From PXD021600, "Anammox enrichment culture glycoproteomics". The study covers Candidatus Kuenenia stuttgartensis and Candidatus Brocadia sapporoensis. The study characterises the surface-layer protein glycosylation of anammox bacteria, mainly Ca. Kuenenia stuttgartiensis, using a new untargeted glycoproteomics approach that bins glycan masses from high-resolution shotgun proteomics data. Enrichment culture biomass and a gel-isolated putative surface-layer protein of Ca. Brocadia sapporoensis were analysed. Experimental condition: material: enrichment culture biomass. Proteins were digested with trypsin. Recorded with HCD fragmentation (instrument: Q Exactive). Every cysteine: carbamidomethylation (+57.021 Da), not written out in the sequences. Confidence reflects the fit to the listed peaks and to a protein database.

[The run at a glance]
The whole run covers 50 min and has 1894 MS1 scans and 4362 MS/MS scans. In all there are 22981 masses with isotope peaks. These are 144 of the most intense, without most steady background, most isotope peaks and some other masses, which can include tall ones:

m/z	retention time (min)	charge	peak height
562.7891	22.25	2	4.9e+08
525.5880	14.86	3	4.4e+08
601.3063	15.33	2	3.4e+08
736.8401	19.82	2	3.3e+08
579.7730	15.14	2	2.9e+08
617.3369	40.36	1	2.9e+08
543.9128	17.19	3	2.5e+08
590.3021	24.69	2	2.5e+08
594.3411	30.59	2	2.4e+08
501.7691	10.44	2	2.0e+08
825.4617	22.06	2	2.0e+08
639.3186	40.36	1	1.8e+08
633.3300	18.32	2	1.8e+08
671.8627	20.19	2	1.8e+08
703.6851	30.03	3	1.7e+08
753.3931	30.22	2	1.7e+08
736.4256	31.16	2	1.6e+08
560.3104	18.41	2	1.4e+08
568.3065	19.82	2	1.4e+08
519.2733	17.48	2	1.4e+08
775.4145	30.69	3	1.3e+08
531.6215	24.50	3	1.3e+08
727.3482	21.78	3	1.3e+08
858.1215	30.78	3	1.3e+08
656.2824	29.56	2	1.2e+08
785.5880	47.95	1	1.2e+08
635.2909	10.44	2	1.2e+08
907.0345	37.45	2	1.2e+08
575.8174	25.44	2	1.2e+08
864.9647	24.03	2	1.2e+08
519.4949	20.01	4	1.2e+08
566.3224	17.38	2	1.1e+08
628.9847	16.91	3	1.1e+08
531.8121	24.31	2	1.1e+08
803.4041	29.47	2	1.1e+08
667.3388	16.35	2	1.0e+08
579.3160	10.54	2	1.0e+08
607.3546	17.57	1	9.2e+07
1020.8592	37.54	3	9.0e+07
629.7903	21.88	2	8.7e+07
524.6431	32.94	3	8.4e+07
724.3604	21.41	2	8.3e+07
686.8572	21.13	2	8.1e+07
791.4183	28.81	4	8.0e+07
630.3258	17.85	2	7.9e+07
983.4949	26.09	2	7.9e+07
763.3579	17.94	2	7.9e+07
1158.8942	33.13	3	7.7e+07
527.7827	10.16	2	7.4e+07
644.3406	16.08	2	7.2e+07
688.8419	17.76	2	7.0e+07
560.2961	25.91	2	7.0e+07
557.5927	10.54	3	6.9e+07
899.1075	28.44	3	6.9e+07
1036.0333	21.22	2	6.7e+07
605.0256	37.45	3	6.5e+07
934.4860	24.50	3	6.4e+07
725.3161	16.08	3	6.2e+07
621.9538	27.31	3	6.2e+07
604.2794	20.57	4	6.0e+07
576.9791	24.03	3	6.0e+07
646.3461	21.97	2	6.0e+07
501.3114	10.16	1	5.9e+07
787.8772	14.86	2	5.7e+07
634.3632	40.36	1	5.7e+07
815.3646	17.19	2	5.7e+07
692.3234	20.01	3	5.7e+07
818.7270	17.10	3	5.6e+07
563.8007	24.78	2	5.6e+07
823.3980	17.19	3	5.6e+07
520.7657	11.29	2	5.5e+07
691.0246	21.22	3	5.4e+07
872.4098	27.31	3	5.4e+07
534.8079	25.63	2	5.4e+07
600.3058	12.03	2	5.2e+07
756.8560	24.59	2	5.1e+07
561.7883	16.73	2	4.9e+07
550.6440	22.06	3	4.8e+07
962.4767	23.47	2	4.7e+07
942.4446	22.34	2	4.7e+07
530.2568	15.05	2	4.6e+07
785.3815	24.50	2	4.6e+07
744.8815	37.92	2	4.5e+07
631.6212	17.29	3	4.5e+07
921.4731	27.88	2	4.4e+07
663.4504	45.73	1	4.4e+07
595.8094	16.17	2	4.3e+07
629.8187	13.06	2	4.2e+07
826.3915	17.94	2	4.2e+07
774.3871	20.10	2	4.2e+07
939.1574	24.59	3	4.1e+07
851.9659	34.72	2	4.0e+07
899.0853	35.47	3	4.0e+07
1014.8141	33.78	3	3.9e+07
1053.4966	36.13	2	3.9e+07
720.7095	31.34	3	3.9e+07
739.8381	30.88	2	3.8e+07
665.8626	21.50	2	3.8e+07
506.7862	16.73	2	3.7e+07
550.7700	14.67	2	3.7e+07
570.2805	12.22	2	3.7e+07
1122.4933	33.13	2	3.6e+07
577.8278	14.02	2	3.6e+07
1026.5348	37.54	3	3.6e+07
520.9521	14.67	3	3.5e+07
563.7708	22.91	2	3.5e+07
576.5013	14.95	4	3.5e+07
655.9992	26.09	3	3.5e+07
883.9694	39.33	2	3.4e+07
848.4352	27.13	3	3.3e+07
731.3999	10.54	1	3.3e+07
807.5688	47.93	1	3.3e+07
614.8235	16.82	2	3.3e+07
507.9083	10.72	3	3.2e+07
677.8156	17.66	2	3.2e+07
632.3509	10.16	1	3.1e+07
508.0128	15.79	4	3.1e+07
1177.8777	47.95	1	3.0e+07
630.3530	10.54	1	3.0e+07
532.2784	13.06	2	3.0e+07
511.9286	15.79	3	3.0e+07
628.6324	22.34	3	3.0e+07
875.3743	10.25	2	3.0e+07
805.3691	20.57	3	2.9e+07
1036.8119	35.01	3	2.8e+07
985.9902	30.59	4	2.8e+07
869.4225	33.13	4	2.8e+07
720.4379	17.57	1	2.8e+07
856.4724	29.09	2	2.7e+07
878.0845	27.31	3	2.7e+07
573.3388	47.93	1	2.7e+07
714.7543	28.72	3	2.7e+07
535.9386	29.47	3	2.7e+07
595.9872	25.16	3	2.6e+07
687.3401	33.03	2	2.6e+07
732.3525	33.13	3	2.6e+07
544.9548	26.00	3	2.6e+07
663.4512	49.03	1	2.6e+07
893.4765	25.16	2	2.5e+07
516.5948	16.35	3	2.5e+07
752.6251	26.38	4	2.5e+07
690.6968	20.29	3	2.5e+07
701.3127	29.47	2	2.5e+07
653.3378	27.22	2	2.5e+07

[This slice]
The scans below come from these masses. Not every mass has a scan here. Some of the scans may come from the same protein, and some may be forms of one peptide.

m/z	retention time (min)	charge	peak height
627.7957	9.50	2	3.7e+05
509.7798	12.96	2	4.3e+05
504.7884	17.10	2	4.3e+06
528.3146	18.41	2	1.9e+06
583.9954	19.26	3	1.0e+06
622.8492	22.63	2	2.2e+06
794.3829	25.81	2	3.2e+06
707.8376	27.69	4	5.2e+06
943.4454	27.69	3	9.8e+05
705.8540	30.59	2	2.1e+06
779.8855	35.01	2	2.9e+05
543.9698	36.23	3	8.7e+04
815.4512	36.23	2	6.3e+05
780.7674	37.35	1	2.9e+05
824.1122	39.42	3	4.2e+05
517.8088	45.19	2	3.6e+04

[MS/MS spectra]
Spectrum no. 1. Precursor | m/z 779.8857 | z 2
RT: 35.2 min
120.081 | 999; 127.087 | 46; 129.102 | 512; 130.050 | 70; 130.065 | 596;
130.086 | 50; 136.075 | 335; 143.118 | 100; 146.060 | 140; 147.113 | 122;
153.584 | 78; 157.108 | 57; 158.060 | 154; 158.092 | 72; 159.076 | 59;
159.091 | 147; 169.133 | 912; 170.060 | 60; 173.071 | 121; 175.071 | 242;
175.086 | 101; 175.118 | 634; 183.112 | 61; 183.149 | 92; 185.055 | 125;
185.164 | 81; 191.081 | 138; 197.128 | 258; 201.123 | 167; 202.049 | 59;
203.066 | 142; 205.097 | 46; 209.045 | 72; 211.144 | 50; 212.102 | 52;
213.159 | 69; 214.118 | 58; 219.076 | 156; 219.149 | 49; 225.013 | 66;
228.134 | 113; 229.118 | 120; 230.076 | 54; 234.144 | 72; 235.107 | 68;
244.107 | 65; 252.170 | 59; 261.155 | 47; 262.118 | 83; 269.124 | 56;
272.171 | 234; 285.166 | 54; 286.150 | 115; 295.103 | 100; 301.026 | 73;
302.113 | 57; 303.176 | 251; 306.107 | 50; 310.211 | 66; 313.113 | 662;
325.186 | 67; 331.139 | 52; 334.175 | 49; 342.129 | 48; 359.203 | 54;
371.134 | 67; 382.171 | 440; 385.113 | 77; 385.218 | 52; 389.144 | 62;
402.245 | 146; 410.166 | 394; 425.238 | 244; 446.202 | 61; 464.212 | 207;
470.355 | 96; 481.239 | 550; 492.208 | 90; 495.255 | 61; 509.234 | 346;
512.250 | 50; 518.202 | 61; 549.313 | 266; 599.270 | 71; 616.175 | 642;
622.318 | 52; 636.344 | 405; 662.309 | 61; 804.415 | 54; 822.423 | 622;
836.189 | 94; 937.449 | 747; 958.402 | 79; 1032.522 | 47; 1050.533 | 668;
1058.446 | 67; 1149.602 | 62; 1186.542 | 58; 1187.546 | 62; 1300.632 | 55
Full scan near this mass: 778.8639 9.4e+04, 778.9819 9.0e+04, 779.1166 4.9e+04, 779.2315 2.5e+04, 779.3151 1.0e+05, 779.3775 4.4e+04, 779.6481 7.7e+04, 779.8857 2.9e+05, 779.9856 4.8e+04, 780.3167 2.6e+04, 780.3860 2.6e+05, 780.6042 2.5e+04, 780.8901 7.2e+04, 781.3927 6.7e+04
Assigned peaks:
175.118 y1 +R
303.176 y2 +Q
402.245 y3 +V
549.313 y4 +F
636.344 y5 +S
822.423 y6 +W
937.449 y7 +D
1050.533 y8 +L
1149.602 y9 +V
313.113 b3 +(-17.03)-QSN
410.166 b4 +P
509.234 b5 +V
622.318 b6 +L
157.108 y1-18
158.092 y1-17
285.166 y2-18
286.150 y2-17
385.218 y3-17
804.415 y6-18
1032.522 y8-18
295.103 b3-18
492.208 b5-17
382.171 a4
481.239 a5
169.133 int. PV-28
185.164 int. VL-28
197.128 int. PV
201.123 int. LD-28
212.102 int. NP
213.159 int. VL
228.134 int. VQ
229.118 int. LD
235.107 int. SF
302.113 int. DW
310.211 int. PVL
334.175 int. SFV
371.134 int. DWS-18
389.144 int. DWS
425.238 int. PVLD
120.081 imm. F
159.091 imm. W
Matches:
  (-17.03)-QSNPVLDWSFVQR (0.99)
Source protein: Asl1-like glycosyl hydrolase catalytic domain-containing protein (KsCSTR_38890, Q1PUP1, Kuenenia stuttgartiensis)

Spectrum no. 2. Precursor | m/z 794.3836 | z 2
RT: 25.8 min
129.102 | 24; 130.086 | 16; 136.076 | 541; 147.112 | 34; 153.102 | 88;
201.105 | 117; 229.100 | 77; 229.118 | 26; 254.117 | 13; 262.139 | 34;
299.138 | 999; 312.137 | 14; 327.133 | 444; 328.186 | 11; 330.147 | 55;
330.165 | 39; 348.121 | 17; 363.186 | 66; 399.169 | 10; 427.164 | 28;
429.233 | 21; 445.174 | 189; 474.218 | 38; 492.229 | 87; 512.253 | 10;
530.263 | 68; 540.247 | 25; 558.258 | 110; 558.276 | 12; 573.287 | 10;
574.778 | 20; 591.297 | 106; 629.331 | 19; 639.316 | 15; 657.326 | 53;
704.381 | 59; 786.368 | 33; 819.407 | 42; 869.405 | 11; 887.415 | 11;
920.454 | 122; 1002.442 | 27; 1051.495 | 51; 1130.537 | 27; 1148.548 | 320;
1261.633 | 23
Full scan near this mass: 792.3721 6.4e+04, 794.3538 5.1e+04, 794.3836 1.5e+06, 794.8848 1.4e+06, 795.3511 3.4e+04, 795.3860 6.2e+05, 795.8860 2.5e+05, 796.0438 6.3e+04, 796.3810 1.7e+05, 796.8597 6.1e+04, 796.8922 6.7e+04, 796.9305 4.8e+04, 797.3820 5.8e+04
Assigned peaks:
147.112 y1 +K
262.139 y2 +D
363.186 y3 +T
492.229 y4 +E
591.297 y5 +V
704.381 y6 +I
819.407 y7 +D
920.454 y8 +T
1051.495 y9 +M
1148.548 y10 +P
574.778 y10^2
1261.633 y11 +I
327.133 b2 +YY
129.102 y1-18
130.086 y1-17
474.218 y4-18
573.287 y5-18
1130.537 y10-18
299.138 a2
201.105 int. PM-28
229.100 int. PM
229.118 int. DI
312.137 int. PMT-18
328.186 int. DIV
330.147 int. PMT
330.165 int. TDI
348.121 int. MTD
429.233 int. TDIV
445.174 int. PMTD
558.258 int. PMTDI
657.326 int. PMTDIV
136.076 imm. Y
Matches:
  YYIPMTDIVETDK (0.99)
Source protein: SHSP domain-containing protein (KsCSTR_24870, Q1Q418, Kuenenia stuttgartiensis)

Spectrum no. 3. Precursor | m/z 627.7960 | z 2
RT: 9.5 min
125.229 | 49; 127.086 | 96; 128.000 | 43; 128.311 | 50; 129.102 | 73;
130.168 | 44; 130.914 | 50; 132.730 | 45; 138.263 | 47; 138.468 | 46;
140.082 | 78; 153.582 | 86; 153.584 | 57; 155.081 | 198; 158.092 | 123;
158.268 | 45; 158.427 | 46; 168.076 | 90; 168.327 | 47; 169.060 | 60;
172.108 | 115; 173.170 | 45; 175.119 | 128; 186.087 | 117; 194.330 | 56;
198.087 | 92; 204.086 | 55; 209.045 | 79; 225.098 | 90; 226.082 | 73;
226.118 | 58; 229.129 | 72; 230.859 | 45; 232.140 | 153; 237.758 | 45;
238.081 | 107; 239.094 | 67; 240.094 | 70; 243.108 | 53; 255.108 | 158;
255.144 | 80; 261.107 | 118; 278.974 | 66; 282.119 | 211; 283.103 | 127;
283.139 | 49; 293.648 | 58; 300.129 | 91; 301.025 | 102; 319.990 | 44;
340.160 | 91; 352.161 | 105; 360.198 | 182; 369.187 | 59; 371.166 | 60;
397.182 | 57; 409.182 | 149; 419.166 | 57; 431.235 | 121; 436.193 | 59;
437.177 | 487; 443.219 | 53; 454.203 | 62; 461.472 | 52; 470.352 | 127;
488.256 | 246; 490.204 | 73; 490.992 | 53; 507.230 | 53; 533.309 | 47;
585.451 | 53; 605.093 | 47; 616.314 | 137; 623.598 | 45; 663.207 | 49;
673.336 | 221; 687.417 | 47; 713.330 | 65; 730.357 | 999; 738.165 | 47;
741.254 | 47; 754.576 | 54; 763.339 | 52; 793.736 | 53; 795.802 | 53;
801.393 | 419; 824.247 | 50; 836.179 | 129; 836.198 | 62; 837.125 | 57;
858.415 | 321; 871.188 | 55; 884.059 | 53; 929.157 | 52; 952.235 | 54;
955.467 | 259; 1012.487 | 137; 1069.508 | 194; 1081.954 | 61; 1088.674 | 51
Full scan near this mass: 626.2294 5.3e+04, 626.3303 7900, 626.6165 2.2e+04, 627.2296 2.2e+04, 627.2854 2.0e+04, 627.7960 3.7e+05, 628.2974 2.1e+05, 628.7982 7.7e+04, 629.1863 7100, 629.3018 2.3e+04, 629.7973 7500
Assigned peaks:
175.119 y1 +R
232.140 y2 +G
360.198 y4 +GA
431.235 y5 +A
488.256 y6 +G
616.314 y7 +Q
673.336 y8 +G
730.357 y9 +G
801.393 y10 +A
858.415 y11 +G
955.467 y12 +P
1012.487 y13 +G
1069.508 y14 +G
186.087 b2 +QG
243.108 b3 +G
300.129 b4 +G
397.182 b5 +P
454.203 b6 +G
713.330 y9-17
168.076 b2-18
169.060 b2-17
225.098 b3-18
226.082 b3-17
282.119 b4-18
283.103 b4-17
436.193 b6-18
437.177 b6-17
507.230 b7-18
158.092 a2
369.187 a5
127.086 int. GP-28
155.081 int. GP
226.118 int. PGA
283.139 int. GPGA
340.160 int. PGAGG
Matches:
  QGGGPGAGGQGAGAGR (0.99)
Source protein: Asl1-like glycosyl hydrolase catalytic domain-containing protein (KsCSTR_38890, Q1PUP1, Kuenenia stuttgartiensis)

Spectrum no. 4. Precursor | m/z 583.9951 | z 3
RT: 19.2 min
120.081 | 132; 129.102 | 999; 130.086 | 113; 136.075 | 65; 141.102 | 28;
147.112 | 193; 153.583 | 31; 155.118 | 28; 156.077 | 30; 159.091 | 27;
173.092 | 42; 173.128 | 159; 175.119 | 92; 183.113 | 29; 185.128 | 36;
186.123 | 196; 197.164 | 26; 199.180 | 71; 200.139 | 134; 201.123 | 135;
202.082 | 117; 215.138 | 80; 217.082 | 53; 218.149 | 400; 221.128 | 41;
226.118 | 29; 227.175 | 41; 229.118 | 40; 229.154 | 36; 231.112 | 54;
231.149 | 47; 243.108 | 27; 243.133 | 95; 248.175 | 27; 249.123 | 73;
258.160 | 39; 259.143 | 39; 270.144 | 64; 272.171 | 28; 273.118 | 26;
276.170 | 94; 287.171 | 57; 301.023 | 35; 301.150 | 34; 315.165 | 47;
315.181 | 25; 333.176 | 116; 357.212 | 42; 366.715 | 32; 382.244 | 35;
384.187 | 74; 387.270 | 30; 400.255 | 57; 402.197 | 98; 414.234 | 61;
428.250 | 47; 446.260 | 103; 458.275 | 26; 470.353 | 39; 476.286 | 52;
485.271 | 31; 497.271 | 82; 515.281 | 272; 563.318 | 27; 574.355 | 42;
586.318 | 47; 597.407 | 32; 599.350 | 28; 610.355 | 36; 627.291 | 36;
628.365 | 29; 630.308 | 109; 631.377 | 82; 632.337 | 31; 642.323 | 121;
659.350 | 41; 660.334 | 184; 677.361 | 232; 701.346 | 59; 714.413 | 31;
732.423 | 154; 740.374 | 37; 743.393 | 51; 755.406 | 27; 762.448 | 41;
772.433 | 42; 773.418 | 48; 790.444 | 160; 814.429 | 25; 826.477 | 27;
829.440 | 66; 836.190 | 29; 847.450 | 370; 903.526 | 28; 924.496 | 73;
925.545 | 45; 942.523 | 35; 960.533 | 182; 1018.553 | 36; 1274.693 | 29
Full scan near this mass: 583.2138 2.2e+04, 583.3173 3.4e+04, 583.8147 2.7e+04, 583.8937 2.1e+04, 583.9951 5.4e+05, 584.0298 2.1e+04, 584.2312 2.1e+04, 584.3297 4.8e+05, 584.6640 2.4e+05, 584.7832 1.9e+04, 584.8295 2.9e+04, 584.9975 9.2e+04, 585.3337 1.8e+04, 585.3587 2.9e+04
Assigned peaks:
147.112 y1 +K
218.149 y2 +A
333.176 y3 +D
446.260 y4 +I
574.355 y5 +K
631.377 y6 +G
732.423 y7 +T
366.715 y7^2
847.450 y8 +D
960.533 y9 +I
1274.693 y12 +SNI
276.170 b2 +KF
476.286 b4 +TV
563.318 b5 +S
677.361 b6 +N
790.444 b7 +I
903.526 b8 +I
1018.553 b9 +D
129.102 y1-18
130.086 y1-17
200.139 y2-18
201.123 y2-17
315.165 y3-18
428.250 y4-18
714.413 y7-18
829.440 y8-18
942.523 y9-18
258.160 b2-18
259.143 b2-17
458.275 b4-18
659.350 b6-18
660.334 b6-17
772.433 b7-18
773.418 b7-17
248.175 a2
762.448 a7
186.123 int. GK
199.180 int. II-28
202.082 int. SN
217.082 int. DT
221.128 int. FT-28
227.175 int. II
229.118 int. ID
231.112 int. FT-18
249.123 int. FT
287.171 int. TGK
301.150 int. VSN
357.212 int. KID
400.255 int. TGKI
402.197 int. TVSN
414.234 int. VSNI
120.081 imm. F
Matches:
  KFTVSNIIDTGKIDAK (0.99)
Source protein: SHSP domain-containing protein (KsCSTR_24870, Q1Q418, Kuenenia stuttgartiensis)

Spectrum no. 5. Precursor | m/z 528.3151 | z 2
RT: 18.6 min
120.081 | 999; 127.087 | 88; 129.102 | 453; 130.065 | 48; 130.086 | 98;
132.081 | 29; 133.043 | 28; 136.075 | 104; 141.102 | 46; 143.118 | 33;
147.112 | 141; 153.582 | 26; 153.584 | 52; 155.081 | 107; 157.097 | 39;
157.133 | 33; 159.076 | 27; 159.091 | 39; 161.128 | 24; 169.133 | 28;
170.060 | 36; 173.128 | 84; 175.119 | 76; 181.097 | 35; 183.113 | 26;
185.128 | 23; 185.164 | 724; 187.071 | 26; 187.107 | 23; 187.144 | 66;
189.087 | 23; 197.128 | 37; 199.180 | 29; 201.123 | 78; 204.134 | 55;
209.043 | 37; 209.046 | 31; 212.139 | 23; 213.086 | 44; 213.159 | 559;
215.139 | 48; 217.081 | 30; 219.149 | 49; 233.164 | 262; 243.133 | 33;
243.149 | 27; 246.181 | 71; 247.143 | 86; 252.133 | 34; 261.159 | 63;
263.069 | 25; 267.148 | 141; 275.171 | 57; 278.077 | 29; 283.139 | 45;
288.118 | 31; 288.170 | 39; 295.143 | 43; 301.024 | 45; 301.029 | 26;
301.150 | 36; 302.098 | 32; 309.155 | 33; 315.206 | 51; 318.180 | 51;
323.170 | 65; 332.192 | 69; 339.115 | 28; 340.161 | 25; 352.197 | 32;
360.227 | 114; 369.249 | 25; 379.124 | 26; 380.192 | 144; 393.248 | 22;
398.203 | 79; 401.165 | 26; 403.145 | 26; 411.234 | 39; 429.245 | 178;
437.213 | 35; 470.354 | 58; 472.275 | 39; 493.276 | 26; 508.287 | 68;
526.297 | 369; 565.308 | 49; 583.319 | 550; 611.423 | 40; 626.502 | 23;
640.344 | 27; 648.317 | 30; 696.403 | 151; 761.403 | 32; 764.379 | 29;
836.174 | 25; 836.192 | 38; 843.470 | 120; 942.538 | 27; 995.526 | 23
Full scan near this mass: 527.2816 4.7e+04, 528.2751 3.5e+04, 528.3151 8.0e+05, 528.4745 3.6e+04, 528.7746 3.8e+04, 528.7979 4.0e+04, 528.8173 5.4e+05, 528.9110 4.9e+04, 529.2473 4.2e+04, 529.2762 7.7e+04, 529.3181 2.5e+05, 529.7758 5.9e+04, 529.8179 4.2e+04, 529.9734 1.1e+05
Assigned peaks:
147.112 y1 +K
204.134 y2 +G
275.171 y3 +A
332.192 y4 +G
429.245 y5 +P
526.297 y6 +P
583.319 y7 +G
696.403 y8 +L
843.470 y9 +F
942.538 y10 +V
213.159 b2 +IV
360.227 b3 +F
129.102 y1-18
130.086 y1-17
187.107 y2-17
185.164 a2
127.087 int. GP-28
155.081 int. GP
219.149 int. VF-28
233.164 int. FL-28
247.143 int. VF
252.133 int. GPP
261.159 int. FL
283.139 int. PGAG
309.155 int. GPPG
318.180 int. FLG
323.170 int. PPGA
380.192 int. PPGAG
120.081 imm. F
Matches:
  IVFLGPPGAGK (0.99)
Source protein: Adenylate kinase (adk, Q1Q156, Kuenenia stuttgartiensis)

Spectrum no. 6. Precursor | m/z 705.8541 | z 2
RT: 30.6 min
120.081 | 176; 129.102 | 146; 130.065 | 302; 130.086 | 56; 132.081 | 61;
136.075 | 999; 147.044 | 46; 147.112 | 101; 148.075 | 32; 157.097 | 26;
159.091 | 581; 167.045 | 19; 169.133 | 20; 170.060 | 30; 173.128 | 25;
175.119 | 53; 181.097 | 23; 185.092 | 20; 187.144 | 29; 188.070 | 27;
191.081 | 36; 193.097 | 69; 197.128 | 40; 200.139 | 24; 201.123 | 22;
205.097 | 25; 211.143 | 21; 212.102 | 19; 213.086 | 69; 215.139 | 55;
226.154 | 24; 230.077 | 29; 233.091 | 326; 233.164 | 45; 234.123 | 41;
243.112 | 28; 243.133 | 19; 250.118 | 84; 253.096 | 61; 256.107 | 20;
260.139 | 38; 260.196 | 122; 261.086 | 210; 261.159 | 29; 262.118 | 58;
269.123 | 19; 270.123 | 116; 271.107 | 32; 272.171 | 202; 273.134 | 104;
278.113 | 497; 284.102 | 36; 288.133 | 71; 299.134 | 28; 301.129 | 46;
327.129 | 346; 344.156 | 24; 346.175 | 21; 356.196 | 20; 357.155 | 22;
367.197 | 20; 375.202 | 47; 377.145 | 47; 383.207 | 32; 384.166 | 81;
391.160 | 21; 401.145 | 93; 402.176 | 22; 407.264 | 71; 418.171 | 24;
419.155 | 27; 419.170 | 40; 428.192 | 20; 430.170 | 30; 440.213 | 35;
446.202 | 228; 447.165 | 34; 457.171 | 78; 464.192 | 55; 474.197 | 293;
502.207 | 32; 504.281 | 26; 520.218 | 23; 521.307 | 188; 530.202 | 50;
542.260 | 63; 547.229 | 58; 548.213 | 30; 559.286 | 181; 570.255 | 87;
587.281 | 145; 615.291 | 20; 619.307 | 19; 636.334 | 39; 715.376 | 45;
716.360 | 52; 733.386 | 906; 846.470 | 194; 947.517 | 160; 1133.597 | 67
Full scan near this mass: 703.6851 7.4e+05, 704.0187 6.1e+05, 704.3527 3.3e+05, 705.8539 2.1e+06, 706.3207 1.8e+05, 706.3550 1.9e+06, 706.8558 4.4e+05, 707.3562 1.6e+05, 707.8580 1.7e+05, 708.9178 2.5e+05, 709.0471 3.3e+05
Assigned peaks:
147.112 y1 +K
260.196 y2 +L
407.264 y3 +F
521.307 y4 +N
636.334 y5 +D
733.386 y6 +P
367.197 y6^2
846.470 y7 +I
947.517 y8 +T
1133.597 y9 +W
278.113 b2 +YN
464.192 b3 +W
129.102 y1-18
130.086 y1-17
504.281 y4-17
619.307 y5-17
715.376 y6-18
716.360 y6-17
261.086 b2-17
447.165 b3-17
547.229 b4-18
548.213 b4-17
250.118 a2
185.092 int. PD-28
187.144 int. TI-28
197.128 int. TI-18
211.143 int. IP
213.086 int. PD
215.139 int. TI
230.077 int. DN
233.164 int. FL-28
234.123 int. NF-28
260.139 int. WT-28
261.159 int. FL
262.118 int. NF
270.123 int. WT-18
273.134 int. NW-28
288.133 int. WT
301.129 int. NW
327.129 int. PDN
375.202 int. NFL
377.145 int. DNF
384.166 int. NWT-18
402.176 int. NWT
440.213 int. IPDN
474.197 int. PDNF
587.281 int. PDNFL
120.081 imm. F
136.075 imm. Y
159.091 imm. W
Matches:
  YNWTIPDNFLK (0.99)
Source protein: Asl1-like glycosyl hydrolase catalytic domain-containing protein (KsCSTR_38890, Q1PUP1, Kuenenia stuttgartiensis)

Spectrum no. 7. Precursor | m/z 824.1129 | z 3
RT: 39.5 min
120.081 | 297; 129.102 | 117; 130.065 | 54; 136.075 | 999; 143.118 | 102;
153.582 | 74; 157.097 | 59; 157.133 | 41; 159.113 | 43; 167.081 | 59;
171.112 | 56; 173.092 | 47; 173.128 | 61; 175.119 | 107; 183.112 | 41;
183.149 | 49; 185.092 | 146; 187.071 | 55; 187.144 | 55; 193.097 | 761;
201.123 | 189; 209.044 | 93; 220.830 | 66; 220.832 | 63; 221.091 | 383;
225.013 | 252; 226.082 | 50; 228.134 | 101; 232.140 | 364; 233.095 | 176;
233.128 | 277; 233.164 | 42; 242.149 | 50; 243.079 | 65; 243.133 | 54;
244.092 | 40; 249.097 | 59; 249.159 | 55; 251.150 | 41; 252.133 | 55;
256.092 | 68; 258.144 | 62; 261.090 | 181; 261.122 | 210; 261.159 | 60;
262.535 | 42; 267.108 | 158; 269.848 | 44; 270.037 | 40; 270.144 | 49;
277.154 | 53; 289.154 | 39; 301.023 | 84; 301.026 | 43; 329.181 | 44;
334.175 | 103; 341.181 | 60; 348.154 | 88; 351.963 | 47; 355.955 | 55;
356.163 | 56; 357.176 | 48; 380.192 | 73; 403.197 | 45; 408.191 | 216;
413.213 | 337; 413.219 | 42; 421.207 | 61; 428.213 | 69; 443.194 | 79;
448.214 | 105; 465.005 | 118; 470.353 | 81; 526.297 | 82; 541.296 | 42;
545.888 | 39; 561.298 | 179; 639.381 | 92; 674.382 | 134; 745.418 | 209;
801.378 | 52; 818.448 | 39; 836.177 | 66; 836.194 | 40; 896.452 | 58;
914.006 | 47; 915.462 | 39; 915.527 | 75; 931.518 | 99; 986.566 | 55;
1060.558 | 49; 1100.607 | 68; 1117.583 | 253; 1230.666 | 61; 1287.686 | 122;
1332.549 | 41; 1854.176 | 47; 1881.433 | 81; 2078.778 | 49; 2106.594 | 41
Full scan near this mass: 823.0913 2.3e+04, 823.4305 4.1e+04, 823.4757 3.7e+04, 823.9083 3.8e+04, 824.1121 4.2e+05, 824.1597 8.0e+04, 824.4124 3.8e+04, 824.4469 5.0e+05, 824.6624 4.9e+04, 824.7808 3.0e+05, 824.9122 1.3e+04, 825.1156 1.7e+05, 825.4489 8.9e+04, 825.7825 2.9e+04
Assigned peaks:
175.119 y1 +R
232.140 y2 +G
448.214 y4 +TD
561.298 y5 +I
674.382 y6 +L
745.418 y7 +A
931.518 y9 +SV
1060.558 y10 +E
1117.583 y11 +G
1230.666 y12 +L
1287.686 y13 +G
261.090 b2 +EM
801.378 b8
329.181 y6-17^2
243.079 b2-18
356.163 b3-18
443.194 b4-18
896.452 b9-18
233.095 a2
228.134 int. GLG
252.133 int. PTA-18
258.144 int. SVA
270.144 int. PTA
341.181 int. PTAA
357.176 int. SPTA
Matches:
  EMLSPTAALVGLGLGESVALITDGR (0.99)
Source protein: Dihydroxy-acid dehydratase (IlvD, Q1Q7H4, Kuenenia stuttgartiensis)

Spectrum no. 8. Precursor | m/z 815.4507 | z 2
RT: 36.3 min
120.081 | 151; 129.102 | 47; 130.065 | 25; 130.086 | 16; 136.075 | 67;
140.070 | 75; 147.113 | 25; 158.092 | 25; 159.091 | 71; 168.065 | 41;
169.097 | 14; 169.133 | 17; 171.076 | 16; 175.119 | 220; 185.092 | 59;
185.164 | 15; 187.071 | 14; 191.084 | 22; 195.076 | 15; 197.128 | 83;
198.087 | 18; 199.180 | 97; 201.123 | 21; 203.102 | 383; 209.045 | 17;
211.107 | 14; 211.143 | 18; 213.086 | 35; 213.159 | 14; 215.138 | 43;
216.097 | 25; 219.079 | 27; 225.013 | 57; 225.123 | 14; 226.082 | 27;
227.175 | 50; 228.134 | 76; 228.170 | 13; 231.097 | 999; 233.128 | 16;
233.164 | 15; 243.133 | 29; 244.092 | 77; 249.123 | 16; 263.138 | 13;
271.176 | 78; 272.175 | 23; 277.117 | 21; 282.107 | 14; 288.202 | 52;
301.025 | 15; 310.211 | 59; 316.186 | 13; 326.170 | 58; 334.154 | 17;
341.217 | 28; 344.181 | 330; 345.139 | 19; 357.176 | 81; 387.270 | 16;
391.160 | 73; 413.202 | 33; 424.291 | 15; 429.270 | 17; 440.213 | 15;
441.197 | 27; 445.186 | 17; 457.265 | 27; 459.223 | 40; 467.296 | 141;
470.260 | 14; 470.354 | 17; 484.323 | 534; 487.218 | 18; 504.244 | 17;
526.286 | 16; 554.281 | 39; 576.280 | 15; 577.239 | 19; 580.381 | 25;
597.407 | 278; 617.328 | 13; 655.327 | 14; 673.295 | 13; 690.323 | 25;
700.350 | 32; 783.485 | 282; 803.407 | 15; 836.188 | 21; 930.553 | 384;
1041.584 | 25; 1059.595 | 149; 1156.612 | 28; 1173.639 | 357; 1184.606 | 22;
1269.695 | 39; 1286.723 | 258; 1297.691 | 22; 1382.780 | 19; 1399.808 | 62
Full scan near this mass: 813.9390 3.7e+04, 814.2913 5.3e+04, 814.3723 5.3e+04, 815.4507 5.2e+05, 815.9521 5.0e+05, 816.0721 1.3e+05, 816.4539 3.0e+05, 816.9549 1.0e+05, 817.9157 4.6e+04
Assigned peaks:
175.119 y1 +R
288.202 y2 +I
387.270 y3 +V
484.323 y4 +P
597.407 y5 +L
783.485 y6 +W
930.553 y7 +F
1059.595 y8 +E
1173.639 y9 +N
1286.723 y10 +L
1399.808 y11 +I
231.097 b2 +TE
344.181 b3 +I
457.265 b4 +L
700.350 b6 +NE
158.092 y1-17
271.176 y2-17
467.296 y4-17
580.381 y5-17
1041.584 y8-18
1156.612 y9-17
1269.695 y10-17
1382.780 y11-17
213.086 b2-18
326.170 b3-18
554.281 b5-17
203.102 a2
316.186 a3
429.270 a4
169.133 int. PV-28
185.164 int. VI-28
197.128 int. PV
199.180 int. IL-28
211.143 int. LP
213.159 int. VI
215.138 int. EI-28
216.097 int. NE-28
225.123 int. EI-18
226.082 int. NE-18
227.175 int. IL
228.134 int. LN
243.133 int. EI
244.092 int. NE
249.123 int. EF-28
277.117 int. EF
310.211 int. LPV
334.154 int. FW
341.217 int. ILN
357.176 int. LNE
391.160 int. NEF
470.260 int. EILN
504.244 int. LNEF
576.280 int. EFWL
577.239 int. NEFW
120.081 imm. F
159.091 imm. W
Matches:
  TEILNEFWLPVIR (0.99)
Source protein: Asl1-like glycosyl hydrolase catalytic domain-containing protein (KsCSTR_38890, Q1PUP1, Kuenenia stuttgartiensis)

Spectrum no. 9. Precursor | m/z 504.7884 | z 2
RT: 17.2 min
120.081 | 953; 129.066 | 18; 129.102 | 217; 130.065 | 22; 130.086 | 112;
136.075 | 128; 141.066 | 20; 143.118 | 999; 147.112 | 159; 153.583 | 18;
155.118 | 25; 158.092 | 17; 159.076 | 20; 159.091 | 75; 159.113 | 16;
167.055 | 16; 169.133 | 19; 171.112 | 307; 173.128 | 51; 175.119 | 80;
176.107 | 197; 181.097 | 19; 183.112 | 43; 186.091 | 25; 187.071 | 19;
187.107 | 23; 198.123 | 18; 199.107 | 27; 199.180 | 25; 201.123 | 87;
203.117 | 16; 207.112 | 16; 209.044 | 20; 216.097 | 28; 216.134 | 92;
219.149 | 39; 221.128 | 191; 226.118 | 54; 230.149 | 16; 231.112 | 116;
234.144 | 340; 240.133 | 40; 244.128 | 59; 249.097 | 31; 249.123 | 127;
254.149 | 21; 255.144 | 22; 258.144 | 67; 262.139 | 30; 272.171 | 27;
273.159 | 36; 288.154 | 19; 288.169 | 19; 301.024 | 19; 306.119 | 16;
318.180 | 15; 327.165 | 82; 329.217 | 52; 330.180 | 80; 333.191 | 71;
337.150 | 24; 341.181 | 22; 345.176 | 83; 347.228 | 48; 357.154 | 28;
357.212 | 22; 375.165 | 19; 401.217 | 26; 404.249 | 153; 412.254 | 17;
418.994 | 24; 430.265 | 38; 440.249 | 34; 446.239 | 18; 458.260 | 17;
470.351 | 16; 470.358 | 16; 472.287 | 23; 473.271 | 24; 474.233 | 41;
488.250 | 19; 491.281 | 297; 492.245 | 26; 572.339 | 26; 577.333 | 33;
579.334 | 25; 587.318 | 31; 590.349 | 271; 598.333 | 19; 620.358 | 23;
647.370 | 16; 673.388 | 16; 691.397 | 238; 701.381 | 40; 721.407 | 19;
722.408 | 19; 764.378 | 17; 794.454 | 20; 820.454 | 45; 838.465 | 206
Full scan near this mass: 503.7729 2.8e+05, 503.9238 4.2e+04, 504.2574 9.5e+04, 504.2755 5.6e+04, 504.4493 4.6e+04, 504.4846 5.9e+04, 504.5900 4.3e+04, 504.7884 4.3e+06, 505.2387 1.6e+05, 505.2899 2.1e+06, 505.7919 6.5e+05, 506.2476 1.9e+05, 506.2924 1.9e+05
Assigned peaks:
147.112 y1 +K
234.144 y2 +S
347.228 y3 +I
404.249 y4 +G
491.281 y5 +S
590.349 y6 +V
691.397 y7 +T
838.465 y8 +F
171.112 b2 +AV
318.180 b3 +F
129.102 y1-18
130.086 y1-17
216.134 y2-18
329.217 y3-18
473.271 y5-18
572.339 y6-18
673.388 y7-18
820.454 y8-18
401.217 b4-18
587.318 b6-18
143.118 a2
159.113 int. VS-28
173.128 int. TV-28
183.112 int. TV-18
187.107 int. VS
201.123 int. TV
221.128 int. FT-28
226.118 int. VSG-18
231.112 int. FT-18
240.133 int. SGI-18
244.128 int. VSG
249.123 int. FT
258.144 int. SGI
288.154 int. TVS
345.176 int. TVSG
357.212 int. VSGI
120.081 imm. F
Matches:
  AVFTVSGISK (0.99)
Source protein: Exported protein (KsCSTR_20780, Q1Q2W2, Kuenenia stuttgartiensis)

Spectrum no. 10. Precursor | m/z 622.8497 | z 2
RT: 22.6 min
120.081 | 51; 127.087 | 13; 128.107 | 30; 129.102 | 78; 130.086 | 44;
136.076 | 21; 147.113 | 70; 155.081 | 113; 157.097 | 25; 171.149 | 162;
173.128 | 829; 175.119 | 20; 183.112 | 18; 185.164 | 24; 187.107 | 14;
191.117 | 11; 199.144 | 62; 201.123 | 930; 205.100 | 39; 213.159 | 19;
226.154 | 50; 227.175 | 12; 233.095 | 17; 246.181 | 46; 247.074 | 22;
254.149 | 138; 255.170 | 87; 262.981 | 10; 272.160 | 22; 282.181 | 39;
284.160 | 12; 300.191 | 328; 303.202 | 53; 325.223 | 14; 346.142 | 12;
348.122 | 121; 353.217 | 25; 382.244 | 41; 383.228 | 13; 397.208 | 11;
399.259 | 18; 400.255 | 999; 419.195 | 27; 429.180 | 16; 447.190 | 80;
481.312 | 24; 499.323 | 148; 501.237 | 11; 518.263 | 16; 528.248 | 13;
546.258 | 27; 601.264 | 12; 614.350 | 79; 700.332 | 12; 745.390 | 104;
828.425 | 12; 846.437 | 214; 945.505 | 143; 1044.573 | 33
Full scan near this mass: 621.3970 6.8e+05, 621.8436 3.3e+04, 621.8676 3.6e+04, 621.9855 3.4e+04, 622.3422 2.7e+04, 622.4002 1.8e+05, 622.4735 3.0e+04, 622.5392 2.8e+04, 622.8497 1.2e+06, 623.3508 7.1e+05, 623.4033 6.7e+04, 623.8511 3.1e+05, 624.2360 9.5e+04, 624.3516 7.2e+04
Assigned peaks:
147.113 y1 +K
246.181 y2 +V
303.202 y3 +G
400.255 y4 +P
499.323 y5 +V
614.350 y6 +D
745.390 y7 +M
846.437 y8 +T
945.505 y9 +V
1044.573 y10 +V
201.123 b2 +SL
300.191 b3 +V
399.259 b4 +V
129.102 y1-18
130.086 y1-17
382.244 y4-18
383.228 y4-17
828.425 y8-18
183.112 b2-18
282.181 b3-18
173.128 a2
127.087 int. PG-28
155.081 int. PG
157.097 int. GV
171.149 int. VV-28
185.164 int. LV-28
199.144 int. VV
205.100 int. TM-28
213.159 int. LV
233.095 int. TM
247.074 int. MD
254.149 int. VPG
346.142 int. MDV
348.122 int. TMD
353.217 int. VPGV
447.190 int. VTMD
Matches:
  SLVVTMDVPGVK (0.99)
Source protein: SHSP domain-containing protein (KsCSTR_24870, Q1Q418, Kuenenia stuttgartiensis)

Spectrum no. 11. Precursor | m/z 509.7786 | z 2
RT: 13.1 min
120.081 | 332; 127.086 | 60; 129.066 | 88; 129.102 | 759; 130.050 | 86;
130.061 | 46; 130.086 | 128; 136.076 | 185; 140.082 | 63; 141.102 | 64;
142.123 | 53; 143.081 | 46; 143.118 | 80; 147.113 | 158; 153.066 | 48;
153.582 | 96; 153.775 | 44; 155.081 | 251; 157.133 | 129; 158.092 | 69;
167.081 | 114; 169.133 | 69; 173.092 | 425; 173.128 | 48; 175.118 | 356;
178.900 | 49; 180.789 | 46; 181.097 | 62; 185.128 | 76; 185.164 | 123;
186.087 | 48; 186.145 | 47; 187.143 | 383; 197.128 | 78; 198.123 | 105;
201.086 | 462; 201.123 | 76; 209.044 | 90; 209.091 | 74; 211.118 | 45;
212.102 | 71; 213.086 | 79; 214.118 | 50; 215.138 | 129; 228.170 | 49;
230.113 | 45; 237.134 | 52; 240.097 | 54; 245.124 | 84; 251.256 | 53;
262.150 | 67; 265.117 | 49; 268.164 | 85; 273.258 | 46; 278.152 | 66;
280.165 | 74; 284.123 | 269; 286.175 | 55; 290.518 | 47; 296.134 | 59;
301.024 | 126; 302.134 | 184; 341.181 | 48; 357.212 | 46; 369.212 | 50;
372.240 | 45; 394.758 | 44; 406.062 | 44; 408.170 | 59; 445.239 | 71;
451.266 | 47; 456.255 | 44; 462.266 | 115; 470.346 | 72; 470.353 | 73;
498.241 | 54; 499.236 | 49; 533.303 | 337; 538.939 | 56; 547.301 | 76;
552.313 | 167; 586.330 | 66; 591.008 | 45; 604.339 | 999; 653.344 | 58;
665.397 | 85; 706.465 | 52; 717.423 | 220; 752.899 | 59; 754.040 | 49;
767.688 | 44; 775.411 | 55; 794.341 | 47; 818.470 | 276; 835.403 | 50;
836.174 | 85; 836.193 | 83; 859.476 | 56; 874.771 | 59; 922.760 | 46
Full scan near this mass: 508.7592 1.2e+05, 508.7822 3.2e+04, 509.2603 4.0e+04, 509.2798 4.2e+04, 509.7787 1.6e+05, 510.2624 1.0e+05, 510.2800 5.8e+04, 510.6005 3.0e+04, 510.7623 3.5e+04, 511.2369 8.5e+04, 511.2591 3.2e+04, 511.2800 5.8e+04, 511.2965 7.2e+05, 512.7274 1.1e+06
Assigned peaks:
175.118 y1 +R
262.150 y2 +S
462.266 y4 +SI
533.303 y5 +A
604.339 y6 +A
717.423 y7 +I
818.470 y8 +T
201.086 b2 +AE
302.134 b3 +T
158.092 y1-17
245.124 y2-17
445.239 y4-17
586.330 y6-18
284.123 b3-18
173.092 a2
212.102 int. AAS-18
230.113 int. AAS
268.164 int. TIA-18
286.175 int. TIA
357.212 int. TIAA
Matches:
  AETIAASISR (0.99)
Source protein: Asl1-like glycosyl hydrolase catalytic domain-containing protein (KsCSTR_38890, Q1PUP1, Kuenenia stuttgartiensis)

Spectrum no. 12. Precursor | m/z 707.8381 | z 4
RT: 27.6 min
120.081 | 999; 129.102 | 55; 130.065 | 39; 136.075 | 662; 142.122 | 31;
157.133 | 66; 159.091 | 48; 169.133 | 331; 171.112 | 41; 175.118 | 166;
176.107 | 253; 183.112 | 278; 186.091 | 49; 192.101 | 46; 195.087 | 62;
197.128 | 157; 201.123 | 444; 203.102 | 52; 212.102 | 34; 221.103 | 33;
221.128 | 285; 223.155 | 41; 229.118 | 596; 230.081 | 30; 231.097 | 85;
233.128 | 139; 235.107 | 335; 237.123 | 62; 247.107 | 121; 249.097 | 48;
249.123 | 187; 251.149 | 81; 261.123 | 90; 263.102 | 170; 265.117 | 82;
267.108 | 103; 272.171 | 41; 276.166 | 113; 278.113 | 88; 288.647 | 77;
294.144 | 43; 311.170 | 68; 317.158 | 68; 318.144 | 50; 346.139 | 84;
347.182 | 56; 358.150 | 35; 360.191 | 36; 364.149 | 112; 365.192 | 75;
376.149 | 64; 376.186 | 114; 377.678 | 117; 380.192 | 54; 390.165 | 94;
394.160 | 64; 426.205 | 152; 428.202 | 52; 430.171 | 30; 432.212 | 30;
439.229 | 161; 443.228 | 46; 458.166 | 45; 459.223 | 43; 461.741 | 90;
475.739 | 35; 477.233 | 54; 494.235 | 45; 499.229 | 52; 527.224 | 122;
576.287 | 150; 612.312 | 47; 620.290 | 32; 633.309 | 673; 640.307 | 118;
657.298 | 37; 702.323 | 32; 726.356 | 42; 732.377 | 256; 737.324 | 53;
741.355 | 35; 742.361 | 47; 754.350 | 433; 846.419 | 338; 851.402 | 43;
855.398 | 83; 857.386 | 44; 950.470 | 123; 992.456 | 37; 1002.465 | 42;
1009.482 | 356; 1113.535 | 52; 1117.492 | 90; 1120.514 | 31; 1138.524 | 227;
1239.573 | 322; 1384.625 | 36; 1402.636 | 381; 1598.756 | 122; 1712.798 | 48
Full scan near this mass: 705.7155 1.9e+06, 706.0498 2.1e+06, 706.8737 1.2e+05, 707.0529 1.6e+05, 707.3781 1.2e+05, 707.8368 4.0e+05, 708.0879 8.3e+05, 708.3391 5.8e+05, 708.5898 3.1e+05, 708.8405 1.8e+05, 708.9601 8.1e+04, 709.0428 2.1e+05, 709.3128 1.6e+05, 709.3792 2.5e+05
Assigned peaks:
175.118 y1 +R
276.166 y2 +T
439.229 y3 +Y
576.287 y4 +H
288.647 y4^2
633.309 y5 +G
317.158 y5^2
732.377 y6 +V
846.419 y7 +N
1009.482 y8 +Y
1138.524 y9 +E
1239.573 y10 +T
620.290 y10^2
1402.636 y11 +Y
1598.756 y13 +PV
1712.798 y14 +N
229.118 b2 +ID
376.186 b3 +F
477.233 b4 +T
992.456 y8-17
1120.514 y9-18
1384.625 y11-18
459.223 b4-18
201.123 a2
169.133 int. PV-28
195.087 int. GH
197.128 int. PV
203.102 int. TE-28
212.102 int. NP
221.128 int. FT-28
223.155 int. HL-28
231.097 int. TE
233.128 int. PY-28
235.107 int. DF-28
237.123 int. YT-28
247.107 int. YT-18
249.097 int. EH-18
249.123 int. FT
251.149 int. HL
261.123 int. PY
263.102 int. DF
265.117 int. YT
267.108 int. EH
278.113 int. YN
311.170 int. NPV
346.139 int. DFT-18
358.150 int. GHY
360.191 int. PVY
364.149 int. DFT
365.192 int. HLN
376.149 int. YTE-18
380.192 int. EHL
390.165 int. PYE
394.160 int. YTE
430.171 int. YEH
494.235 int. EHLN
527.224 int. PYEH
640.307 int. PYEHL
754.350 int. PYEHLN
120.081 imm. F
136.075 imm. Y
Matches:
  IDFTPYEHLNPVYTEYNVGHYTR (0.99)
Source protein: SHSP domain-containing protein (KsCSTR_24870, Q1Q418, Kuenenia stuttgartiensis)

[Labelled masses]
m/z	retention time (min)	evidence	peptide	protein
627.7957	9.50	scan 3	QGGGPGAGGQGAGAGR	Asl1-like glycosyl hydrolase catalytic domain-containing protein (Q1PUP1)
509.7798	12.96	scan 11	AETIAASISR	Asl1-like glycosyl hydrolase catalytic domain-containing protein (Q1PUP1)
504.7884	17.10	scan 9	AVFTVSGISK	Exported protein (Q1Q2W2)
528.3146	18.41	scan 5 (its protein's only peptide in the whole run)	IVFLGPPGAGK	adk (rests on one peptide)
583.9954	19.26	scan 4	KFTVSNIIDTGKIDAK	SHSP domain-containing protein (Q1Q418)
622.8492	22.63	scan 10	SLVVTMDVPGVK	SHSP domain-containing protein (Q1Q418)
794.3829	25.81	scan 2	YYIPMTDIVETDK	SHSP domain-containing protein (Q1Q418)
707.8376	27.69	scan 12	IDFTPYEHLNPVYTEYNVGHYTR	SHSP domain-containing protein (Q1Q418)
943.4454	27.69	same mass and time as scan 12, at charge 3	IDFTPYEHLNPVYTEYNVGHYTR	SHSP domain-containing protein (Q1Q418)
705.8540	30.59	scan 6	YNWTIPDNFLK	Asl1-like glycosyl hydrolase catalytic domain-containing protein (Q1PUP1)
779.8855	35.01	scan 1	(-17.03)-QSNPVLDWSFVQR	Asl1-like glycosyl hydrolase catalytic domain-containing protein (Q1PUP1)
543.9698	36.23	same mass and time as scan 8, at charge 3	TEILNEFWLPVIR	Asl1-like glycosyl hydrolase catalytic domain-containing protein (Q1PUP1)
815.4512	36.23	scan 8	TEILNEFWLPVIR	Asl1-like glycosyl hydrolase catalytic domain-containing protein (Q1PUP1)
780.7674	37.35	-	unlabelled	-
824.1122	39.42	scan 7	EMLSPTAALVGLGLGESVALITDGR	IlvD
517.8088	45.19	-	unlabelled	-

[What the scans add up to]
- Scans 1, 3, 6, 8 and 11: 5 peptides of Asl1-like glycosyl hydrolase catalytic domain-containing protein (KsCSTR_38890, Q1PUP1, Kuenenia stuttgartiensis). These scans cover residues 91-103, 113-123, 201-216, 296-308 and 737-746 of its 757 residues.
- Scans 2, 4, 10 and 12: 4 peptides of SHSP domain-containing protein (KsCSTR_24870, Q1Q418, Kuenenia stuttgartiensis). These scans cover residues 31-55 and 74-112 of its 136 residues.